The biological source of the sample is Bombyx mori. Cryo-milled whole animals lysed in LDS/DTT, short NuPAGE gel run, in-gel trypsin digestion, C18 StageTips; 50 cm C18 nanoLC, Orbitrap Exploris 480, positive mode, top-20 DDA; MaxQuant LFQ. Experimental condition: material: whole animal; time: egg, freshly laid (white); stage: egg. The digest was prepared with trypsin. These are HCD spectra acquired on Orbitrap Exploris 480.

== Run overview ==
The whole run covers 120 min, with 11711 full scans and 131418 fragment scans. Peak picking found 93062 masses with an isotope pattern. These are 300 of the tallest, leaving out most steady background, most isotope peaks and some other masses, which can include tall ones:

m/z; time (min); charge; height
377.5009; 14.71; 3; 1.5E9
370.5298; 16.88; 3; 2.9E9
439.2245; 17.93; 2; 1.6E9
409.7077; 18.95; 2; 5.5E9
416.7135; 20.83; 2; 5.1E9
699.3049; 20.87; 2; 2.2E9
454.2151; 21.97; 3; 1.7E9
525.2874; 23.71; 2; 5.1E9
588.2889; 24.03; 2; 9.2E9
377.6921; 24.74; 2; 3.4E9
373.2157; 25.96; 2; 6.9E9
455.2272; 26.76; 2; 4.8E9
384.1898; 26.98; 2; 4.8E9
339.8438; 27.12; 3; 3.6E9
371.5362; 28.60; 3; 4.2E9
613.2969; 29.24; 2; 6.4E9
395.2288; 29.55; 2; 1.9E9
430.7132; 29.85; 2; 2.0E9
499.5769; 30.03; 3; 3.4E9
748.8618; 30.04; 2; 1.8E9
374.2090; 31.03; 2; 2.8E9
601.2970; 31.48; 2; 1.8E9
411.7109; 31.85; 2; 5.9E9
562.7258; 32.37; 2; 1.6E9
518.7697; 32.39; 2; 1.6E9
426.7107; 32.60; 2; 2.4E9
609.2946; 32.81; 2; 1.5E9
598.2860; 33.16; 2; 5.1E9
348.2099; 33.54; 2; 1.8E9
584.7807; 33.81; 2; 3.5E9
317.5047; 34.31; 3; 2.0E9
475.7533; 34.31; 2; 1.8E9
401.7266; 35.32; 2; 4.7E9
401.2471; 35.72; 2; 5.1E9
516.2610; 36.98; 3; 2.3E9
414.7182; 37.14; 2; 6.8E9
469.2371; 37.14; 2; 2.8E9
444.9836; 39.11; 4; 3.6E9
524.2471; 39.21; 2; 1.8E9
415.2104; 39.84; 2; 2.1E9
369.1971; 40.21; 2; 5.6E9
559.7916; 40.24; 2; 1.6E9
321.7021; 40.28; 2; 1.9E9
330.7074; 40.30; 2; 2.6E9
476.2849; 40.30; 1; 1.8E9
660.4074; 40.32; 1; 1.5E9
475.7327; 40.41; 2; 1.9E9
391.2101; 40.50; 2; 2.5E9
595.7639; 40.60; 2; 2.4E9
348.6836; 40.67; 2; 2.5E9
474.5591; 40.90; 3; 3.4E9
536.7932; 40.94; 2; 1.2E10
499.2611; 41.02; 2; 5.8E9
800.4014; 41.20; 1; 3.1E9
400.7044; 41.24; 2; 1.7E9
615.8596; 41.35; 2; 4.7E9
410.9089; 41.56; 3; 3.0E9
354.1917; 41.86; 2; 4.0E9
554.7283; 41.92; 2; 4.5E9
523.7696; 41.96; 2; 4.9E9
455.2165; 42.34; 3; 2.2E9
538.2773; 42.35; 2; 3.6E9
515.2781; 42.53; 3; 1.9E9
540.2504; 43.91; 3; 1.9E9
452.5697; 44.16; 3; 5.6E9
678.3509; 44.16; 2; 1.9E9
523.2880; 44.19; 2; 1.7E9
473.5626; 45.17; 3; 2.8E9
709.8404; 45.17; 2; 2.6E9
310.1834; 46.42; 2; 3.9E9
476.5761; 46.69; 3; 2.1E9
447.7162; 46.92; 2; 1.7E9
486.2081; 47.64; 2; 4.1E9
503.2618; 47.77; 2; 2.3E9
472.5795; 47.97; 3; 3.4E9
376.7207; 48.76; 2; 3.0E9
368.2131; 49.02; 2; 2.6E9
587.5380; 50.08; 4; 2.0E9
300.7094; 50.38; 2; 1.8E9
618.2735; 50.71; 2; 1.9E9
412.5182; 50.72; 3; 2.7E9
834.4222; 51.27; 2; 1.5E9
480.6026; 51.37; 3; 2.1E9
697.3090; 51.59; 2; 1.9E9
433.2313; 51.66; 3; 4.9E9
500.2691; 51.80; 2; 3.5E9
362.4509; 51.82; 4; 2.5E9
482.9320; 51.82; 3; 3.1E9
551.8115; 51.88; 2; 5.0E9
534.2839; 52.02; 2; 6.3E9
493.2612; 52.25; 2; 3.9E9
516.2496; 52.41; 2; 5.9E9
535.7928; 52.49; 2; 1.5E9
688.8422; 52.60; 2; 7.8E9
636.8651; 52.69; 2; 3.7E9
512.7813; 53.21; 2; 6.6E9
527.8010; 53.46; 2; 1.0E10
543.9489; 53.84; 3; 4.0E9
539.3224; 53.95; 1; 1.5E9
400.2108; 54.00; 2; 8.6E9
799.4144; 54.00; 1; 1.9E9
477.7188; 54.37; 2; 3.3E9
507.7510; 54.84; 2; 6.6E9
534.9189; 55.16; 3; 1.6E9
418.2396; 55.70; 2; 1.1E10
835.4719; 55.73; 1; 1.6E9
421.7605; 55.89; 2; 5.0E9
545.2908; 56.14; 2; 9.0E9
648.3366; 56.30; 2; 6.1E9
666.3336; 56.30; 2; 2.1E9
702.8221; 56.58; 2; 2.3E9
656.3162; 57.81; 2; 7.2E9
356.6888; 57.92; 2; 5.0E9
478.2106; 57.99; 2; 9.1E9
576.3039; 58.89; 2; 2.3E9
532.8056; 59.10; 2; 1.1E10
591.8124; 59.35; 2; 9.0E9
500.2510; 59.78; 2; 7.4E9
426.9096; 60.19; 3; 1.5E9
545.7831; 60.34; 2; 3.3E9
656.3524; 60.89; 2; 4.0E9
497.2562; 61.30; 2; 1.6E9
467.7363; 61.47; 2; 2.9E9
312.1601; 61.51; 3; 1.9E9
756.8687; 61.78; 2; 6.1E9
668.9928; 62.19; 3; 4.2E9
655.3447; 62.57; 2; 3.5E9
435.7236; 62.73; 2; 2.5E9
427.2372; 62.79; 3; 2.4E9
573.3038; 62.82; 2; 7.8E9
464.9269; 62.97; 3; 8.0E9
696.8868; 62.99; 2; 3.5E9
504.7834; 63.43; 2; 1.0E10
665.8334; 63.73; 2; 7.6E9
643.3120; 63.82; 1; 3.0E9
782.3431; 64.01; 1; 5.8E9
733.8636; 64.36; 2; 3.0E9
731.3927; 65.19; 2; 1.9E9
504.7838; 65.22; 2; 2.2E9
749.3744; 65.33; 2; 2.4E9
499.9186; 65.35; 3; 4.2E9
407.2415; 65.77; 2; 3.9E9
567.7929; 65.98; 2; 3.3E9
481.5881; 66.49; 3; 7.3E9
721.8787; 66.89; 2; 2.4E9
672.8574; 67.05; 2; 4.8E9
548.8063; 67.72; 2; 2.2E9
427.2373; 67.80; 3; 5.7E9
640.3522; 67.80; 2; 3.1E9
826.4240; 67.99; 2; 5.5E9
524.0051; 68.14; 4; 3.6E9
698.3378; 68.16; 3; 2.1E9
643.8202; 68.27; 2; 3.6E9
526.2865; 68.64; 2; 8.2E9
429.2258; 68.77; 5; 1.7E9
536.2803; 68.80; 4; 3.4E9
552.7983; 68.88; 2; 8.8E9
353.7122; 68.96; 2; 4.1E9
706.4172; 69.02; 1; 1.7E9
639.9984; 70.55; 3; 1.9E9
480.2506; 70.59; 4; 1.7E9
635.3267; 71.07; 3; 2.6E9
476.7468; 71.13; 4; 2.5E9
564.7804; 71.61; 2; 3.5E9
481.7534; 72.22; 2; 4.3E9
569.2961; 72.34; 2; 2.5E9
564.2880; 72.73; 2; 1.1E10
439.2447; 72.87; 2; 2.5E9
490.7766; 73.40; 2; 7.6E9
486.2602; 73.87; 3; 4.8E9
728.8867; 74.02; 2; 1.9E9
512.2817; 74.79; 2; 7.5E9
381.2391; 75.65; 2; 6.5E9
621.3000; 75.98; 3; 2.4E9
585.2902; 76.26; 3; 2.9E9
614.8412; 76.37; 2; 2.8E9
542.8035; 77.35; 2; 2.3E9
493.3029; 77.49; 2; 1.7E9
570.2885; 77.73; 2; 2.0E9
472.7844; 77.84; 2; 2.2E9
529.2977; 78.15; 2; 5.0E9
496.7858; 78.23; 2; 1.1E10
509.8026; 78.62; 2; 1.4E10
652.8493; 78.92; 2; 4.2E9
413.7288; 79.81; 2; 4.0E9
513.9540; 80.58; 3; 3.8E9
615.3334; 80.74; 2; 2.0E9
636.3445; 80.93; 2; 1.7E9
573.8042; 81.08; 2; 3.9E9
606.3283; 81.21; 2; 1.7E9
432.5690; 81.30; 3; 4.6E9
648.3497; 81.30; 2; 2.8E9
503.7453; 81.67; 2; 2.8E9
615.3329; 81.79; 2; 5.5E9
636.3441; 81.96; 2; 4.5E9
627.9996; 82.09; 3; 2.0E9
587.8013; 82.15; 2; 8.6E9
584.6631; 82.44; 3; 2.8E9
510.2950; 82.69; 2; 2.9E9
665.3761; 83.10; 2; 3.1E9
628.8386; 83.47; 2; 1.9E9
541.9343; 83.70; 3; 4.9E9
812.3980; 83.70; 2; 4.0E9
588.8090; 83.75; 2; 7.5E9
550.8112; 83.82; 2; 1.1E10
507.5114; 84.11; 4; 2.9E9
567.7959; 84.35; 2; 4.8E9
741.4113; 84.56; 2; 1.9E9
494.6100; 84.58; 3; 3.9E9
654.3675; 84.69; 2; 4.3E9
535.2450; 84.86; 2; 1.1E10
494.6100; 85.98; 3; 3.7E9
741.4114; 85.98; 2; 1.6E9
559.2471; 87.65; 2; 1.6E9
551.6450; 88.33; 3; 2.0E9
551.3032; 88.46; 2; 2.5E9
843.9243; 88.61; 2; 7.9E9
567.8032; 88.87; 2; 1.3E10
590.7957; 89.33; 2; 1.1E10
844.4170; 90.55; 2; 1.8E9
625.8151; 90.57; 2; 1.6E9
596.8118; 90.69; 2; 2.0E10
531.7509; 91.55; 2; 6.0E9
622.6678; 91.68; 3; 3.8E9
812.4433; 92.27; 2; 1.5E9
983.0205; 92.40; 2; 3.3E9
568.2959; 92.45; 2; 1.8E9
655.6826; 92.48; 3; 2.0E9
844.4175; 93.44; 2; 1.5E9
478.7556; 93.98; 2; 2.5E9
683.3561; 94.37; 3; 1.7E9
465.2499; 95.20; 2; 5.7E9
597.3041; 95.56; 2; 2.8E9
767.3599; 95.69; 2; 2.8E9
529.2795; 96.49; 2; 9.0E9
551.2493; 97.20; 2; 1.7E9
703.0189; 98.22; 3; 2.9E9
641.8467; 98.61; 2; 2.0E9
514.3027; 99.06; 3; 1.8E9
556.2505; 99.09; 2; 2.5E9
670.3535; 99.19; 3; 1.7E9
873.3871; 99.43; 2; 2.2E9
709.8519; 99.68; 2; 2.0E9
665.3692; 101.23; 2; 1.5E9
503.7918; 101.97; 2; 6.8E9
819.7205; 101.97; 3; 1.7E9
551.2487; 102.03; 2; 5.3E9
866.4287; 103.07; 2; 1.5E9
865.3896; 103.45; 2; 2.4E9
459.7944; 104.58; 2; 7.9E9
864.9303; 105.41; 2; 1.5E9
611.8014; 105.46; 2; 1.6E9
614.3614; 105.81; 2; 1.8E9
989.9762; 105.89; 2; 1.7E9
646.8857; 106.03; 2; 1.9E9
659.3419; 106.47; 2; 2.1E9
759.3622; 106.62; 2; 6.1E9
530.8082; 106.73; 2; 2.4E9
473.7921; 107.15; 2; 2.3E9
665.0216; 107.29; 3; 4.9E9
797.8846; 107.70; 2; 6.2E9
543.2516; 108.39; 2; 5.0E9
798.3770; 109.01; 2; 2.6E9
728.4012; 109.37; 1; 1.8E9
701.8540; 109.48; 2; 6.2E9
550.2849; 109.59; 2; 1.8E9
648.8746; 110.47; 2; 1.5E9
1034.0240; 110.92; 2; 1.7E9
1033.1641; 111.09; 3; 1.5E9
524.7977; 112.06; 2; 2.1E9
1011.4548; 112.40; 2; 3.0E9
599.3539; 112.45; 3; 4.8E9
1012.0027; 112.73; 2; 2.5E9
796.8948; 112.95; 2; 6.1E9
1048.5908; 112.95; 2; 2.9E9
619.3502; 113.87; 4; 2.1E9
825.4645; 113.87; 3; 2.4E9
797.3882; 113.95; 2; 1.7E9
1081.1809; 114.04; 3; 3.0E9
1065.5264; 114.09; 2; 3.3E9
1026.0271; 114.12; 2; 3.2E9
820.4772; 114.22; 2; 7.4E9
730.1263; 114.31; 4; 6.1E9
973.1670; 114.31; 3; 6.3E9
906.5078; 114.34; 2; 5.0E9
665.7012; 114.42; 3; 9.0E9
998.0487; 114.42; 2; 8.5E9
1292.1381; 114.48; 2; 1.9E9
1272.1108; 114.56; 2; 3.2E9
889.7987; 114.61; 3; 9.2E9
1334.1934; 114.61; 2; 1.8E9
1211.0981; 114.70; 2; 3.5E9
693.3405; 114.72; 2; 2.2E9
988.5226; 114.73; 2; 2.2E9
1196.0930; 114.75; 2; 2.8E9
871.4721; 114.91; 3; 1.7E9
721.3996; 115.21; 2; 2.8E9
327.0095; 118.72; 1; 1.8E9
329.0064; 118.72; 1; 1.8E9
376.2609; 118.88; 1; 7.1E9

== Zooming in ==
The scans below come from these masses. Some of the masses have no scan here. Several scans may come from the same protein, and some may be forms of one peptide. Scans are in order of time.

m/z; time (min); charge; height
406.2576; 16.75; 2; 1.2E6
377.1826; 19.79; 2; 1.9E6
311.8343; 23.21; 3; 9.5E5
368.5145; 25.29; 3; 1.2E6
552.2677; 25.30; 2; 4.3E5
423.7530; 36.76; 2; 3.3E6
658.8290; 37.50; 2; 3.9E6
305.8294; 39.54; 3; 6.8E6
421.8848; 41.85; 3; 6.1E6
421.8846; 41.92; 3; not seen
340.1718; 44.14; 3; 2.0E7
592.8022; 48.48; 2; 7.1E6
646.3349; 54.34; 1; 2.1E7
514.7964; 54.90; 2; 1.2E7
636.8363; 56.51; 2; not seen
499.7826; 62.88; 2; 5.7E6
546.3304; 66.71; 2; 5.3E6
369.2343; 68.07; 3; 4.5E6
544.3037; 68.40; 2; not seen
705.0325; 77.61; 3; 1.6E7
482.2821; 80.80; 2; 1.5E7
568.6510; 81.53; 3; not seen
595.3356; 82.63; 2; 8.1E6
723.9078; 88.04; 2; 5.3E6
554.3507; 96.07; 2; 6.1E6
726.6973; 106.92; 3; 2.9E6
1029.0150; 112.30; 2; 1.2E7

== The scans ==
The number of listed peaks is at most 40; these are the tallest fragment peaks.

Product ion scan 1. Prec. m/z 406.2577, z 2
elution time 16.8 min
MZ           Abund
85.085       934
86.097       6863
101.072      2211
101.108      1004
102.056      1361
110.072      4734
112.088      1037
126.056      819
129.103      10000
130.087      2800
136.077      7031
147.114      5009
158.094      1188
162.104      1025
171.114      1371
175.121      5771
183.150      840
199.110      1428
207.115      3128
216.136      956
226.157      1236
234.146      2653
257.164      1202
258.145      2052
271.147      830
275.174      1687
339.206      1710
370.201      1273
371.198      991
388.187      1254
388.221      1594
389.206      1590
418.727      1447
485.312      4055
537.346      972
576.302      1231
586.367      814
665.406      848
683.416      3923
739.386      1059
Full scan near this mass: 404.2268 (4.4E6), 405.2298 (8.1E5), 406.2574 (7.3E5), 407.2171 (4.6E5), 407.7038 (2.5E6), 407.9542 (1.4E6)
Candidate sequences:
#1 KPTPIQK	confident
From: RNA helicase (BmVLG, O01378)
Ion assignments: y1 147.11, y2 275.17, y4 485.31, y5 586.37, y6 683.42, b2 226.16, b5 537.35, b6 665.41, y1-H2O 129.10, y1-NH3 130.09, y2-H2O 257.16, y2-NH3 258.15, a1 101.11, internal PIQ 339.21, immonium L/I 86.10, immonium Q 101.07

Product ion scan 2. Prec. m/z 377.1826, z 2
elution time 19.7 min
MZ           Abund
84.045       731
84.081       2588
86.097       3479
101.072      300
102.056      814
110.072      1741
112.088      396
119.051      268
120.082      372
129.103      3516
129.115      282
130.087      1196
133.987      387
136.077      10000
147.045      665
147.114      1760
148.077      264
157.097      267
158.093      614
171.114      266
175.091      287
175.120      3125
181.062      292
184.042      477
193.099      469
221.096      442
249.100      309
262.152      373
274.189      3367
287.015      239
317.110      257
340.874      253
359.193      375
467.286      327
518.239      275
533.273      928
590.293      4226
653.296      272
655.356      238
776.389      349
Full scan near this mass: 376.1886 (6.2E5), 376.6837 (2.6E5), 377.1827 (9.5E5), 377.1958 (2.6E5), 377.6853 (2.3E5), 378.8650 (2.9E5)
Candidate sequences:
#1 YGGSDVR	fairly confident
From: RNA helicase (BmVLG, O01378)
Ion assignments: y1 175.12, y2 274.19, y5 533.27, y6 590.29, b2 221.10, y1-NH3 158.09, a2 193.10, internal GGSD 317.11, immonium R-NH3 112.09, immonium R 129.12, immonium Y 136.08

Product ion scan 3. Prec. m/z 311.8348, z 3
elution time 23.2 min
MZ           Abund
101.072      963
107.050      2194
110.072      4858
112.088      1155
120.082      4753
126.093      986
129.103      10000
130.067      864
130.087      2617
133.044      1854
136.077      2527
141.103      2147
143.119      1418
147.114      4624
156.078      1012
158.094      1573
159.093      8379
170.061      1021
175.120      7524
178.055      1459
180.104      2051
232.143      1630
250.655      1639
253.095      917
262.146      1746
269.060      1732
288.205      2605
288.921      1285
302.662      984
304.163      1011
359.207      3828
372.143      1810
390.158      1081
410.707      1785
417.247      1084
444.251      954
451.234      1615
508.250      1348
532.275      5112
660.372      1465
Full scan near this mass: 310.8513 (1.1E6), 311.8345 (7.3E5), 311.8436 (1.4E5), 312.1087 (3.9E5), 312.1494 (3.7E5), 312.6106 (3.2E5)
Candidate sequences:
#1 IC[Carbamidomethyl]KDEIR	confident
From: Poly [ADP-ribose] polymerase (A0A8R1WHG7)
Ion assignments: y1 175.12, y2 288.21, y3 417.25, y4 532.28, y5 660.37, y6++ 410.71, y1-NH3 158.09, immonium R-NH3 112.09, immonium C(cam) 133.04

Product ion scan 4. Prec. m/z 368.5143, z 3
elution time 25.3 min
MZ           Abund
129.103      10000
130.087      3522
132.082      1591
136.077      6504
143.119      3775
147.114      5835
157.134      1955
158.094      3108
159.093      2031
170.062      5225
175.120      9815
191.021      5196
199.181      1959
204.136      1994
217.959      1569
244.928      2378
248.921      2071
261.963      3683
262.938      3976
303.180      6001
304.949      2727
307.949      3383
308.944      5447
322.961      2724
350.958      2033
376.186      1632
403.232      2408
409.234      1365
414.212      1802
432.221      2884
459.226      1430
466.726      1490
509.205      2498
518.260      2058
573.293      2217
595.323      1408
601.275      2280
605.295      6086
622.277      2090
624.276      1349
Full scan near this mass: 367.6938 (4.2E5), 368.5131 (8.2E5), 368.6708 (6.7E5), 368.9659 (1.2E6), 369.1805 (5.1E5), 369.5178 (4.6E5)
Candidate sequences:
#1 WREEAEGAR	confident
From: Mitotic spindle assembly checkpoint protein MAD1 (A0A8R2AXW1)
Ion assignments: y1 175.12, y3 303.18, y4 432.22, y8++ 459.23, b4 601.28, y1-NH3 158.09, y4-H2O 414.21, immonium W 159.09

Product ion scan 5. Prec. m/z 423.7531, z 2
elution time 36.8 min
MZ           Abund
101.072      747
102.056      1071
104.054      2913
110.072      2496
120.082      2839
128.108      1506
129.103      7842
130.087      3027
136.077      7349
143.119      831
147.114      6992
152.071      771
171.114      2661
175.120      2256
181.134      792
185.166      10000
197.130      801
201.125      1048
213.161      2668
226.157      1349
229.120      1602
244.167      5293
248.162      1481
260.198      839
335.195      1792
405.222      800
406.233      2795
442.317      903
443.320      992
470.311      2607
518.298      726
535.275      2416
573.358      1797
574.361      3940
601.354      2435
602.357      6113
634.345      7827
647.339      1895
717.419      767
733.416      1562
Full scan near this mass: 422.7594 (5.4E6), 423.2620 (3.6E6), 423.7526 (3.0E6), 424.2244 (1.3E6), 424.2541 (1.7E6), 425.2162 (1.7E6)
Candidate sequences:
#1 LVVEASTK	confident
From: ABC1 atypical kinase-like domain-containing protein (A0A8R2R5F2)
Ion assignments: y1 147.11, y2 248.16, y3 335.20, y4 406.23, y5 535.28, y6 634.35, y7 733.42, b2 213.16, y1-H2O 129.10, y1-NH3 130.09, a2 185.17, immonium E 102.06

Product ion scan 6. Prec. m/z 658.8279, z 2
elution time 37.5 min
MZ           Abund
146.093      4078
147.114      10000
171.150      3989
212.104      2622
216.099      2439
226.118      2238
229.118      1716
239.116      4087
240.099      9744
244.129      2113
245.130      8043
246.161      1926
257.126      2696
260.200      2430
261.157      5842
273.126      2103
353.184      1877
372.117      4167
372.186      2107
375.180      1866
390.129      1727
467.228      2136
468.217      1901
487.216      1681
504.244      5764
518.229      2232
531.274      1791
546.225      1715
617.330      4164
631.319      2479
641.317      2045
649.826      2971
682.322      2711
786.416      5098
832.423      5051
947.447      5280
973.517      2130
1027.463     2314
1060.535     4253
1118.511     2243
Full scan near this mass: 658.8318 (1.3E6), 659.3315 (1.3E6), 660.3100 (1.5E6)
Candidate sequences:
#1 QQLDSQLNENK	confident
From: Probable prefoldin subunit 6 (692882, Q2F5Z8)
Ion assignments: y1 147.11, y2 261.16, y4 504.24, y5 617.33, y7 832.42, y8 947.45, y9 1060.54, b2 257.13, y2-NH3 244.13, y3-H2O 372.19, y4-NH3 487.22, b2-H2O 239.12, b2-NH3 240.10, b3-NH3 353.18, b4-H2O 467.23, b4-NH3 468.22, b6-H2O 682.32, prec-H2O++ 649.83, internal SQ 216.10, internal LD 229.12

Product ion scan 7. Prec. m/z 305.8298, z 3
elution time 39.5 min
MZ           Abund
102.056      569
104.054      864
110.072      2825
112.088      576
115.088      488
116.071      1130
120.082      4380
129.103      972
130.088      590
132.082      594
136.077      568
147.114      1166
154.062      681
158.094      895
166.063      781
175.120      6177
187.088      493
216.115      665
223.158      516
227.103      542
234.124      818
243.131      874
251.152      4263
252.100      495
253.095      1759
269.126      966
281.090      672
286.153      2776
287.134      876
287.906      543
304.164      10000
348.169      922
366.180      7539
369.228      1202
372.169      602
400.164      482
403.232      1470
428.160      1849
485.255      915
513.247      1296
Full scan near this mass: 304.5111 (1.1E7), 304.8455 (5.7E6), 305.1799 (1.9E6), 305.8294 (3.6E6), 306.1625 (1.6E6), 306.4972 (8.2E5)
Candidate sequences:
#1 LHDFVER	confident
From: RNA helicase (BmVLG, O01378)
Ion assignments: y1 175.12, y2 304.16, y3 403.23, b2 251.15, b3 366.18, b4 513.25, y1-NH3 158.09, y2-H2O 286.15, y2-NH3 287.13, b3-H2O 348.17, a2 223.16, a4 485.26, internal HD 253.10, internal HDF 400.16, immonium E 102.06, immonium H 110.07, immonium R-NH3 112.09, immonium F 120.08

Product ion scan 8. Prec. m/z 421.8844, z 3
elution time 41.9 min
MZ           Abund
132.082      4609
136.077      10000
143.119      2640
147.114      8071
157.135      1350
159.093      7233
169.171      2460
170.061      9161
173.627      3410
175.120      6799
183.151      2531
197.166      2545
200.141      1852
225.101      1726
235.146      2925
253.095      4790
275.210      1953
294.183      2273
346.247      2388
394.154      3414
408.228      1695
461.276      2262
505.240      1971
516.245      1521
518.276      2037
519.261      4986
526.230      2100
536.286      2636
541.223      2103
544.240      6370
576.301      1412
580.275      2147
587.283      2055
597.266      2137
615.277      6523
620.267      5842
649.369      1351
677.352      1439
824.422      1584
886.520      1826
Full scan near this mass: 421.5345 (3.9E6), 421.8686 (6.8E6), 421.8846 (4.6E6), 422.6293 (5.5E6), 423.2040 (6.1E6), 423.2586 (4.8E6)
Candidate sequences:
#1 EREEALQNFK	confident
From: RNA helicase (BmVLG, O01378)
Ion assignments: y1 147.11, y2 294.18, y3 408.23, y4 536.29, y5 649.37, b4 544.24, b5 615.28, y4-H2O 518.28, y4-NH3 519.26, b4-H2O 526.23, b5-H2O 597.27, a4 516.25, a5 587.28

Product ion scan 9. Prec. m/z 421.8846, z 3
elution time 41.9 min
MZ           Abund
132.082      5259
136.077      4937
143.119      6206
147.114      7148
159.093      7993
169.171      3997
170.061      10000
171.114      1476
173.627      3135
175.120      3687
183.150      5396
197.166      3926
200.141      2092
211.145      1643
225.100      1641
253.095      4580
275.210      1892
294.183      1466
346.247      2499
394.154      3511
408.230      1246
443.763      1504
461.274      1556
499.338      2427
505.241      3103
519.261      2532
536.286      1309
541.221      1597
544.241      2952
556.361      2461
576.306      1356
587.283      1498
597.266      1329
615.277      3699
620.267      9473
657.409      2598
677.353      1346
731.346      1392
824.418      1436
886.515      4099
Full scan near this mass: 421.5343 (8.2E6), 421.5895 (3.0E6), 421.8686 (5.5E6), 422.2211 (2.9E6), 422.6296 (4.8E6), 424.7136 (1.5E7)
The same precursor as scan 8 and at about the same time. The peaks in common include that scan's b4, b5, y1, y2, y3 and y4.
Candidate sequences:
#1 EREEALQNFK	confident
From: RNA helicase (BmVLG, O01378)
Ion assignments: y1 147.11, y2 294.18, y3 408.23, y4 536.29, b4 544.24, b5 615.28, y4-NH3 519.26, b5-H2O 597.27, a5 587.28

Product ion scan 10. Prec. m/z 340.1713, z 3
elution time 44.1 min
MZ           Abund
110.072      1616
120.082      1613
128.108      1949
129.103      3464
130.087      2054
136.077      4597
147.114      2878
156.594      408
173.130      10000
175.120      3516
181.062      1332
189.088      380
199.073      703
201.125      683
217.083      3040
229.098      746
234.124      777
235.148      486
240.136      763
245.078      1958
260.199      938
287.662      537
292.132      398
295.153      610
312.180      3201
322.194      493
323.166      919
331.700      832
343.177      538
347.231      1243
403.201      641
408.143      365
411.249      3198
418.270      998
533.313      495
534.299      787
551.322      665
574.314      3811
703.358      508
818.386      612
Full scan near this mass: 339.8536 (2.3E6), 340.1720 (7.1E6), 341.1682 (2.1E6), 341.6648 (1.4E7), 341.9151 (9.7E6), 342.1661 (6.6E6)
Candidate sequences:
#1 SIDEYVHR	confident
From: RNA helicase (BmVLG, O01378)
Ion assignments: y1 175.12, y2 312.18, y2++ 156.59, y3 411.25, y4 574.31, y4++ 287.66, y5 703.36, y6 818.39, b2 201.13, y2-NH3 295.15, y5-H2O++ 343.18, a2 173.13, internal DE-CO 217.08, internal DE 245.08, internal DEY 408.14, immonium H 110.07, immonium Y 136.08

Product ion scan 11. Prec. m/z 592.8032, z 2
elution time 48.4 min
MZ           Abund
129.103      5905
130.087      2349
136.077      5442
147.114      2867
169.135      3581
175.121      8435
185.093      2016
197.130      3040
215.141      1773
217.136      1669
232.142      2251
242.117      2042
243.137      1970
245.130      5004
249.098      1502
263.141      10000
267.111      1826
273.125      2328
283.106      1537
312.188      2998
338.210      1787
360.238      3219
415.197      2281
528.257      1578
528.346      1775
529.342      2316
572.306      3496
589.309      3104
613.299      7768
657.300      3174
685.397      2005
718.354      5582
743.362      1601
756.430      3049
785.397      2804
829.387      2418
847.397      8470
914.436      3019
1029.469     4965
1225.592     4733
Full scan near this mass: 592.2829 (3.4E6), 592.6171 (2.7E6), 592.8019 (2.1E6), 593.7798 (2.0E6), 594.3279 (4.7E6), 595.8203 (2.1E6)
Candidate sequences:
#1 [Gln->pyro-Glu]-QLIEENDGKR	confident
From: RNA helicase (BmVLG, O01378)
Ion assignments: y1 175.12, y3 360.24, y5 589.31, y6 718.35, y7 847.40, b3 338.21, y7-H2O 829.39, y7-H2O++ 415.20, a2 197.13

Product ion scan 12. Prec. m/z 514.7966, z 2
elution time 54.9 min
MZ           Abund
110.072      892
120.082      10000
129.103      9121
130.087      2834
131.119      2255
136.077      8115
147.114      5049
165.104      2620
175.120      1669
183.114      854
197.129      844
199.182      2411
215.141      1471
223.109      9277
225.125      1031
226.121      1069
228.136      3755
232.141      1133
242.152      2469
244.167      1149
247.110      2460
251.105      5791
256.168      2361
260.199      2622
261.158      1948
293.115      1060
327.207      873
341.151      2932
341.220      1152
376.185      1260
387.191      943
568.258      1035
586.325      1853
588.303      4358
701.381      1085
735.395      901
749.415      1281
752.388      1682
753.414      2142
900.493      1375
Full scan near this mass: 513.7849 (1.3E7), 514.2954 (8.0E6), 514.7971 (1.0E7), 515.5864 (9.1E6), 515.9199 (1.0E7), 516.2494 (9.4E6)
Candidate sequences:
#1 KFSYGSVLK	confident
From: RNA helicase (BmVLG, O01378)
Ion assignments: y1 147.11, y2 260.20, y7 753.41, y8 900.49, y1-H2O 129.10, y1-NH3 130.09, y4-NH3++ 215.14, y7-H2O 735.40, immonium F 120.08, immonium Y 136.08

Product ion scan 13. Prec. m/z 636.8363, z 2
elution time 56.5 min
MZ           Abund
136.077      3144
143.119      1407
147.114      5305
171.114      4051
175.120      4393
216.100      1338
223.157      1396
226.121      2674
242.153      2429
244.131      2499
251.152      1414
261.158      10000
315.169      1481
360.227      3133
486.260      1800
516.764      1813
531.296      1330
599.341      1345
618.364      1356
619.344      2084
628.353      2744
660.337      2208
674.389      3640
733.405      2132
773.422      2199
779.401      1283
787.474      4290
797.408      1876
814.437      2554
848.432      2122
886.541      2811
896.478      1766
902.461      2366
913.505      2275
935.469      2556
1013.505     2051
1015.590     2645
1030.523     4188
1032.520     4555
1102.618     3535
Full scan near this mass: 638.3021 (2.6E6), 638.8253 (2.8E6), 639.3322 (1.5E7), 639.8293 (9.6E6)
Candidate sequences:
#1 LQQEIEELNR picked at isotope +1	confident
From: ABC1 atypical kinase-like domain-containing protein (A0A8R2R5F2)
Ion assignments: y1 175.12, y4 531.30, y5 660.34, y6 773.42, y7 902.46, y8 1030.52, b2 242.15, y8-NH3 1013.51

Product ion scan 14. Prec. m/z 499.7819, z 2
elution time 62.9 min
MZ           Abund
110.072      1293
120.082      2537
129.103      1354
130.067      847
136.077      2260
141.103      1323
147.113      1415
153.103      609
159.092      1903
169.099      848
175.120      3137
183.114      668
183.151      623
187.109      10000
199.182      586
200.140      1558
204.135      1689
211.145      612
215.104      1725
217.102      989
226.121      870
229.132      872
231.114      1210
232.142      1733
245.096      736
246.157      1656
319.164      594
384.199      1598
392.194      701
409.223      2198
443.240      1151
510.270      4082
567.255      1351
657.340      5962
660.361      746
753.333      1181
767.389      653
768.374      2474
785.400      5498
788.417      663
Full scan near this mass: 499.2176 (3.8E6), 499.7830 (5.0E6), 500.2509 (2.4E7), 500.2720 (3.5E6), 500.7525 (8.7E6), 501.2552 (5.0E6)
Candidate sequences:
#1 LPQDIIDGK	confident
From: Poly [ADP-ribose] polymerase (A0A8R1WHG7)
Ion assignments: y1 147.11, y2 204.14, y3 319.16, y6 660.36, y7 788.42, y8++ 443.24, b2 211.15, y1-H2O 129.10, y2-NH3 187.11, a2 183.15

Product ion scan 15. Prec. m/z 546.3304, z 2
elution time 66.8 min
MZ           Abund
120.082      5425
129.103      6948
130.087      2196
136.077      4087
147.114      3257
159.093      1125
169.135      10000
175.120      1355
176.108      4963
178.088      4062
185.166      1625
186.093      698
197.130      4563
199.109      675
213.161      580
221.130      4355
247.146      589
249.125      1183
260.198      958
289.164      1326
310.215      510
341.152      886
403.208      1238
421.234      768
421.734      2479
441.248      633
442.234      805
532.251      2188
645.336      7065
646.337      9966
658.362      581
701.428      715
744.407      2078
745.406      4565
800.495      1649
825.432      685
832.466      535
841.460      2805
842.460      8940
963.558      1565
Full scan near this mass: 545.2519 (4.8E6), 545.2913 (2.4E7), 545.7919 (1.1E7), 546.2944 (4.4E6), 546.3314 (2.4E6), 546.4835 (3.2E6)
Candidate sequences:
#1 KYVLDNVLK	fairly confident
From: RNA helicase (BmVLG, O01378)
Ion assignments: y1 147.11, y2 260.20, y6 701.43, y7 800.50, y8 963.56, b7 832.47, y1-H2O 129.10, y1-NH3 130.09, immonium Y 136.08

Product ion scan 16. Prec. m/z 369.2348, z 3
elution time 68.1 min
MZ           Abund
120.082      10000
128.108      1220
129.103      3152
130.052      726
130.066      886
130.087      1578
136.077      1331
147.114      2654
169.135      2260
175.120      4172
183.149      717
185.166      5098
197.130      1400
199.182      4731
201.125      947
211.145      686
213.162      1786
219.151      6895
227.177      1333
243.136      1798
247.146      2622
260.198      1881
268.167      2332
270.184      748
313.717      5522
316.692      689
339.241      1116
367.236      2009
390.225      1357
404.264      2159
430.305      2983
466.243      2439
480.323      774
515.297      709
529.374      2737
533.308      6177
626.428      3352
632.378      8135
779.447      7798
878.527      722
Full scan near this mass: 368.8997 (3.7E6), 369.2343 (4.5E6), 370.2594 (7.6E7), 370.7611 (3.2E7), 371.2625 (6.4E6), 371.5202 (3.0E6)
Candidate sequences:
#1 ILVFVETKR picked at isotope +1	confident
From: RNA helicase (BmVLG, O01378)
Ion assignments: y1 175.12, y3 404.26, y4 533.31, y5 632.38, y5++ 316.69, y6 779.45, y6++ 390.23, b2 227.18, y4-H2O 515.30, a2 199.18, internal LV-CO 185.17, internal LV 213.16, internal VF-CO 219.15, internal VF 247.15, immonium F 120.08

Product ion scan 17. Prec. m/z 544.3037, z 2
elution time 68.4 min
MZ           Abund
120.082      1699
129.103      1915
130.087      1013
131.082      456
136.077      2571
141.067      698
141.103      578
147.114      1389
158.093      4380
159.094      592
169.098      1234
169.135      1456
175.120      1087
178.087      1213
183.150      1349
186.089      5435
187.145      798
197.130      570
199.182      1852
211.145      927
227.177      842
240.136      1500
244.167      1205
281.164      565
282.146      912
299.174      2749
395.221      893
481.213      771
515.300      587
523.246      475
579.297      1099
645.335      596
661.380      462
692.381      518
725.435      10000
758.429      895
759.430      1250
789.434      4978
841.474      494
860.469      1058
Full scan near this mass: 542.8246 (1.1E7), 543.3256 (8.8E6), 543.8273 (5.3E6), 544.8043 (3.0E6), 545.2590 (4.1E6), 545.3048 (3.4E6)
Candidate sequences:
#1 NAIPIIM[Oxidation]SGR	confident
From: RNA helicase (BmVLG, O01378)
Ion assignments: y1 175.12, y5 579.30, y6 692.38, y7 789.43, y7++ 395.22, b2 186.09, b3 299.17, y5-CH4SO 515.30, y7-CH4SO 725.44, b3-H2O 281.16, b3-NH3 282.15, a2 158.09

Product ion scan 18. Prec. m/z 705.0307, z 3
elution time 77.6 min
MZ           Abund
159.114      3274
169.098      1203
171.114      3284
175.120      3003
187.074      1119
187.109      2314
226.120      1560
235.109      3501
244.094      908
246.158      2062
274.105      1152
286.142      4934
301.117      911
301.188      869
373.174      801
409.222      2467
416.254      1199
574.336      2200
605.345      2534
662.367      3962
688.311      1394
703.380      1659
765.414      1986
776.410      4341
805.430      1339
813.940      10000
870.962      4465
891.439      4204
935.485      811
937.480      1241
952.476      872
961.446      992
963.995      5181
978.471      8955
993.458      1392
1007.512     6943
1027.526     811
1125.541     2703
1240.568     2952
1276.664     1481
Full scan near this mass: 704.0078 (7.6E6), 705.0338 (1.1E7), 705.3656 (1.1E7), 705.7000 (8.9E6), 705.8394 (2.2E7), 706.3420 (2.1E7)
Candidate sequences:
#1 VSGENPPRPIESFETANLR	tentative
#2 VSGENPPRPLESFETANLR	tentative
The I/L forms fit the peaks equally well.
From: RNA helicase (BmVLG, O01378)
Ion assignments for the leading candidate: y1 175.12, y5 574.34, y6 703.38, y8 937.48, y11 1276.66, y13++ 765.41, y14++ 813.94, y15++ 870.96, y16++ 935.49, y17++ 964.00, y18++ 1007.51, b2 187.11, b4 373.17, y14-NH3++ 805.43, b2-H2O 169.10, b3-H2O 226.12, a2 159.11, internal GE 187.07, internal SF 235.11, internal EN 244.09, internal SGE 274.11, internal GEN 301.12
Probable second peptide in the scan: GLDFSDNGPVYAR, charge 2, m/z 705.84; its peaks: b2 171.11, y2 246.16, b3 286.14, y3 409.22, y5 605.35, y6 662.37, y7 776.41, y8 891.44, y9 978.47, y10 1125.54, y11 1240.57

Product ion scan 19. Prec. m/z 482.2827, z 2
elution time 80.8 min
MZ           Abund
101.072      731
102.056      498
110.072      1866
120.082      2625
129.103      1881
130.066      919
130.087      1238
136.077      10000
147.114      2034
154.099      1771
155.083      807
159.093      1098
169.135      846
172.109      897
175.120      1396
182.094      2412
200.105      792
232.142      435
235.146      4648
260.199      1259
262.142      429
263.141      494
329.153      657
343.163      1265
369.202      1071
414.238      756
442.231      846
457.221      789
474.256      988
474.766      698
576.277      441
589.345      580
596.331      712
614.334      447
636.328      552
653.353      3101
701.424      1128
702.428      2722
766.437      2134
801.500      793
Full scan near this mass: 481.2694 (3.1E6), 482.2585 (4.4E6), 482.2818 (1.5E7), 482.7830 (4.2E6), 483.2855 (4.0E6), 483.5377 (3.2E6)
Relative to scan 15, the neutral mass is about 128.10 Da lighter. The peaks in common include scan 15's y1, y2 and y6.
Candidate sequences:
#1 YVLDNVLK	fairly confident
From: RNA helicase (BmVLG, O01378)
Ion assignments: y1 147.11, y2 260.20, y6 701.42, b2 263.14, y1-H2O 129.10, y1-NH3 130.09, a2 235.15, internal LDN 343.16, internal VLDN 442.23, immonium Y 136.08

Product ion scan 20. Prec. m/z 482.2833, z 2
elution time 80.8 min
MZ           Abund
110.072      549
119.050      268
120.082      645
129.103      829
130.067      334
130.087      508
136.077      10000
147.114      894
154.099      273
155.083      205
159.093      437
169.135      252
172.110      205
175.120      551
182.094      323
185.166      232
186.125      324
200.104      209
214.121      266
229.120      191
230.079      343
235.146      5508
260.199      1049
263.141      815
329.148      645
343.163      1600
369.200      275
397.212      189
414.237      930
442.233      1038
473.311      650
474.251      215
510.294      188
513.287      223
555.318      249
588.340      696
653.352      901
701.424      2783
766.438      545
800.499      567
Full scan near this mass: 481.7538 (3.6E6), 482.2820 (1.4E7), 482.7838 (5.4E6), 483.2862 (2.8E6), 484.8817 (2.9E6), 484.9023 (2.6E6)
Same precursor as scan 19 and at about the same time. Shared peaks include scan 19's b2, y1, y2 and y6.
Candidate sequences:
#1 YVLDNVLK	confident
From: RNA helicase (BmVLG, O01378)
Ion assignments: y1 147.11, y2 260.20, y4 473.31, y5 588.34, y6 701.42, y7 800.50, b2 263.14, y1-H2O 129.10, y1-NH3 130.09, a2 235.15, internal NV-CO 186.13, internal NV 214.12, internal LD 229.12, internal DN 230.08, internal DNV 329.15, internal LDN 343.16, internal VLDN 442.23, immonium Y 136.08

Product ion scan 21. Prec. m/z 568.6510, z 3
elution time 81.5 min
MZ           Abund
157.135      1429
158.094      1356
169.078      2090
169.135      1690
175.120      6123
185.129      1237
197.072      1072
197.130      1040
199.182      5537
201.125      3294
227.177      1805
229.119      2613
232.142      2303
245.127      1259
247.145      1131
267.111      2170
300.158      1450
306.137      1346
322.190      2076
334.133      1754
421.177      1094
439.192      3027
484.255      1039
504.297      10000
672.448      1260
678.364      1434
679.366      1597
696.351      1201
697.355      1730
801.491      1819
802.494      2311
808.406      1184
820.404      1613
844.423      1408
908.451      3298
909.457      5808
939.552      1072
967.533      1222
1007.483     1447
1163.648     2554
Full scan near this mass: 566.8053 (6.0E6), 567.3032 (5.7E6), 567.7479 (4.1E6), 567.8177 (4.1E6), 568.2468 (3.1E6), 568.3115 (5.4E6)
Candidate sequences:
#1 VEALQPVQLELHEAK	fairly confident
From: Mitotic spindle assembly checkpoint protein MAD1 (A0A8R2AXW1)
Ion assignments: y4 484.26, y8 967.53, y10 1163.65, b2 229.12, b3 300.16, a2 201.13

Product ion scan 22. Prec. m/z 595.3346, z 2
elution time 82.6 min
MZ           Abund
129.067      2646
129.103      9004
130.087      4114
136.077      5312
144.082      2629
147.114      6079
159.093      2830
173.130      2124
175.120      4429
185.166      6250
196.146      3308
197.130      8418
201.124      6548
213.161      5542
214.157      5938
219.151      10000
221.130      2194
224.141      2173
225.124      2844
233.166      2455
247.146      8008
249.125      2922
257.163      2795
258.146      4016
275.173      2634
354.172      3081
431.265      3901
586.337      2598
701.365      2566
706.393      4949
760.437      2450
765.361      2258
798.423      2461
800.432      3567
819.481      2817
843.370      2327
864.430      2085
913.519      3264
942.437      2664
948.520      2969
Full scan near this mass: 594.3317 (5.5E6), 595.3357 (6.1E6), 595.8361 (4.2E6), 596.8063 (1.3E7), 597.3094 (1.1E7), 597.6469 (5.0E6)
Candidate sequences:
#1 QLELFQGVQK	confident
From: Probable prefoldin subunit 6 (692882, Q2F5Z8)
Ion assignments: y1 147.11, y2 275.17, y4 431.27, y6 706.39, y7 819.48, y8 948.52, y1-H2O 129.10, y1-NH3 130.09, y2-H2O 257.16, y2-NH3 258.15, b2-H2O 224.14, b2-NH3 225.12, b3-NH3 354.17, b7-H2O 798.42, a2 214.16

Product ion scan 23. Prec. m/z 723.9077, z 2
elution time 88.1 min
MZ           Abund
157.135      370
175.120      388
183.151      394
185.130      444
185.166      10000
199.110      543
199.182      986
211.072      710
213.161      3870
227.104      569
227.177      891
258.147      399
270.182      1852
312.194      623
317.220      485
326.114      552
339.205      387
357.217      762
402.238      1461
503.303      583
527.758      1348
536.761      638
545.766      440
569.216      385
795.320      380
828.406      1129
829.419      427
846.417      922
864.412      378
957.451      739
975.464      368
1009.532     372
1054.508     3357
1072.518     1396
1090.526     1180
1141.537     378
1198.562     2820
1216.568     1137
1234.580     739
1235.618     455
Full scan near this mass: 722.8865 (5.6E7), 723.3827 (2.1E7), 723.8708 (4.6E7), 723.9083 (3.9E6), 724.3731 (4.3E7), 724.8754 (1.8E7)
Candidate sequences:
#1 ILEYNLQGIPTGK picked at isotope +1	doubtful
From: Poly [ADP-ribose] polymerase (A0A8R1WHG7), if the peptide is right
Ion assignments: y4 402.24, b2 227.18, a2 199.18

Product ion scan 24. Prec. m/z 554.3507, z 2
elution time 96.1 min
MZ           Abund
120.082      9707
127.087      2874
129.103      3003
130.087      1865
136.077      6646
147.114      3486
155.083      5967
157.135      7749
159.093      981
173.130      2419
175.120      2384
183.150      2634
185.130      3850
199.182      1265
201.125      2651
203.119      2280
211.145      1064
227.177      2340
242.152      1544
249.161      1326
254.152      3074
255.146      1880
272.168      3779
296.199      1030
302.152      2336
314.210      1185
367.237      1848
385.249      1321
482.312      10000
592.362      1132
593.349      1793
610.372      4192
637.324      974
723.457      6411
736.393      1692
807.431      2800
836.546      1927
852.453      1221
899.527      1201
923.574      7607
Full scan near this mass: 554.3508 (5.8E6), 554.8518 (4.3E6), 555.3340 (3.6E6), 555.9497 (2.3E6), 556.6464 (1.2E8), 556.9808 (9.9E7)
Candidate sequences:
#1 ALSLLQPIPR	confident
From: Uncharacterized protein (A0A8R2R3I8)
Ion assignments: y1 175.12, y4 482.31, y5 610.37, y6 723.46, y7 836.55, y8 923.57, b2 185.13, b4 385.25, y2-NH3 255.15, y5-NH3 593.35, b3-H2O 254.15, b4-H2O 367.24, a2 157.14, internal LS-CO 173.13, internal PI-CO 183.15, internal LL-CO 199.18, internal LS 201.13, internal PI 211.15, internal LL 227.18, internal LQ 242.15, internal LSL-H2O 296.20, internal LSL 314.21

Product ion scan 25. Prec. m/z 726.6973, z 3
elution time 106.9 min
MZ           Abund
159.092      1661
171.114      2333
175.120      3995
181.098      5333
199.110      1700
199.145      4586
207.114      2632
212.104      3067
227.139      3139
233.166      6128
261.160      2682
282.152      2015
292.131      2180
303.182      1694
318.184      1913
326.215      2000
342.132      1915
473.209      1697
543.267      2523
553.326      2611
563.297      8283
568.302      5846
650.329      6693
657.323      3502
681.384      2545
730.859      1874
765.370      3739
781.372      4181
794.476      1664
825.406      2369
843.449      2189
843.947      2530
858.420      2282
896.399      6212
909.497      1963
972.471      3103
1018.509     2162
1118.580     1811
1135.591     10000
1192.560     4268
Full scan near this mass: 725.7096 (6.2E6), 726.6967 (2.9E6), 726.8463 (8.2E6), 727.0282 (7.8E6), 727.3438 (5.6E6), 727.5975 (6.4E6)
Candidate sequences:
#1 QTLM[Oxidation]FSATFPEDIQHLAGR	fairly confident
From: RNA helicase (BmVLG, O01378)
Ion assignments: y1 175.12, y3 303.18, y5 553.33, y6 681.38, y7 794.48, y8 909.50, y10 1135.59, y10++ 568.30, y17+++ 650.33, y10-NH3 1118.58, b2-H2O 212.10, b4-NH3 473.21, internal PED 342.13

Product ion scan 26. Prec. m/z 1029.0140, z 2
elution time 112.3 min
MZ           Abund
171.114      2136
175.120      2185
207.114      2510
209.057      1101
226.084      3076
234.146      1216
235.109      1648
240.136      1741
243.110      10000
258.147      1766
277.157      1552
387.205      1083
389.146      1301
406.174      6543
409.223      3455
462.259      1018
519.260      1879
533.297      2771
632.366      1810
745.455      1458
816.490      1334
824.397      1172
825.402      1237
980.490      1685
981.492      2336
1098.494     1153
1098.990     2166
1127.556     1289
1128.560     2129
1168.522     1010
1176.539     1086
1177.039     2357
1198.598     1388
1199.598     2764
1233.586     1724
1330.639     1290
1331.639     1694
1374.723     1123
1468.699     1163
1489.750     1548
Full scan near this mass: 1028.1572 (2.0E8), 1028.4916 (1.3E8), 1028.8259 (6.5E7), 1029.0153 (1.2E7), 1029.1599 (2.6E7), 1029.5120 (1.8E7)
Candidate sequences:
#1 AVSFYDSDQDLALVADLSK	confident
From: RNA helicase (BmVLG, O01378)
Ion assignments: y2 234.15, y4 462.26, y5 533.30, y6 632.37, y7 745.46, y8 816.49, y13 1374.72, y14 1489.75, b2 171.11, b3 258.15, b3-H2O 240.14, b4-H2O 387.21

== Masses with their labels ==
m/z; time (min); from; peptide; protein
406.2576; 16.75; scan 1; KPTPIQK; BmVLG
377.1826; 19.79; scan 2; YGGSDVR; BmVLG
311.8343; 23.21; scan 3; IC[Carbamidomethyl]KDEIR; Poly [ADP-ribose] polymerase (A0A8R1WHG7)
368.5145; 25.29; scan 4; WREEAEGAR; Mitotic spindle assembly checkpoint protein MAD1 (A0A8R2AXW1)
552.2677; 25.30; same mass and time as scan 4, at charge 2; WREEAEGAR; Mitotic spindle assembly checkpoint protein MAD1 (A0A8R2AXW1)
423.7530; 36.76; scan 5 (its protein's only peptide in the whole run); LVVEASTK; ABC1 atypical kinase-like domain-containing protein (A0A8R2R5F2) (rests on one peptide)
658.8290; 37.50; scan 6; QQLDSQLNENK; Probable prefoldin subunit 6 (Q2F5Z8)
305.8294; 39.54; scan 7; LHDFVER; BmVLG
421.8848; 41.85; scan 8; EREEALQNFK; BmVLG
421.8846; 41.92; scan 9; EREEALQNFK; BmVLG
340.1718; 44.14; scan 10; SIDEYVHR; BmVLG
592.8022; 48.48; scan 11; [Gln->pyro-Glu]-QLIEENDGKR; BmVLG
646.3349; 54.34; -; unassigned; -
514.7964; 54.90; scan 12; KFSYGSVLK; BmVLG
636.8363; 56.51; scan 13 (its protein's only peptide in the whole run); LQQEIEELNR picked at isotope +1; ABC1 atypical kinase-like domain-containing protein (A0A8R2R5F2) (rests on one peptide)
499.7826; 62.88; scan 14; LPQDIIDGK; Poly [ADP-ribose] polymerase (A0A8R1WHG7)
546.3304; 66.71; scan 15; KYVLDNVLK; BmVLG
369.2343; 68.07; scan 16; ILVFVETKR picked at isotope +1; BmVLG
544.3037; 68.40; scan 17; NAIPIIM[Oxidation]SGR; BmVLG
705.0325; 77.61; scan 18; VSGENPPRPIESFETANLR (I or L uncertain); BmVLG
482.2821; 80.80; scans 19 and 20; YVLDNVLK; BmVLG
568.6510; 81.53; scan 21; VEALQPVQLELHEAK; Mitotic spindle assembly checkpoint protein MAD1 (A0A8R2AXW1)
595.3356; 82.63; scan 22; QLELFQGVQK; Probable prefoldin subunit 6 (Q2F5Z8)
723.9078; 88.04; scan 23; ILEYNLQGIPTGK picked at isotope +1 (only a guess); Poly [ADP-ribose] polymerase (A0A8R1WHG7), if the peptide is right
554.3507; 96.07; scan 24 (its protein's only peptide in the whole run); ALSLLQPIPR; Uncharacterized protein (A0A8R2R3I8) (rests on one peptide)
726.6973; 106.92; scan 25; QTLM[Oxidation]FSATFPEDIQHLAGR; BmVLG
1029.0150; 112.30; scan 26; AVSFYDSDQDLALVADLSK; BmVLG

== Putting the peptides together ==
- Scans 1, 2, 7, 8, 9, 10, 11, 12, 15, 16, 17, 18, 19, 20, 25 and 26: 14 peptides of RNA helicase (BmVLG, O01378). These scans cover residues 170-197, 202-218, 279-287, 318-324, 368-386, 424-442, 469-478, 511-518, 531-549 and 575-581 of its 601 residues.
- Scans 3 and 14: 2 peptides of Poly [ADP-ribose] polymerase (A0A8R1WHG7). These scans cover residues 141-147 and 490-498 of its 1000 residues. Scan 23 may belong here too.
- Scans 4 and 21: 2 peptides of Mitotic spindle assembly checkpoint protein MAD1 (A0A8R2AXW1). These scans cover residues 348-362 and 534-542 of its 731 residues.
- Scans 5 and 13: 2 peptides of ABC1 atypical kinase-like domain-containing protein (A0A8R2R5F2). These scans cover residues 16-23 and 99-108 of its 640 residues.
- Scans 6 and 22: 2 peptides of Probable prefoldin subunit 6 (692882, Q2F5Z8). These scans cover residues 12-21 and 31-41 of its 122 residues.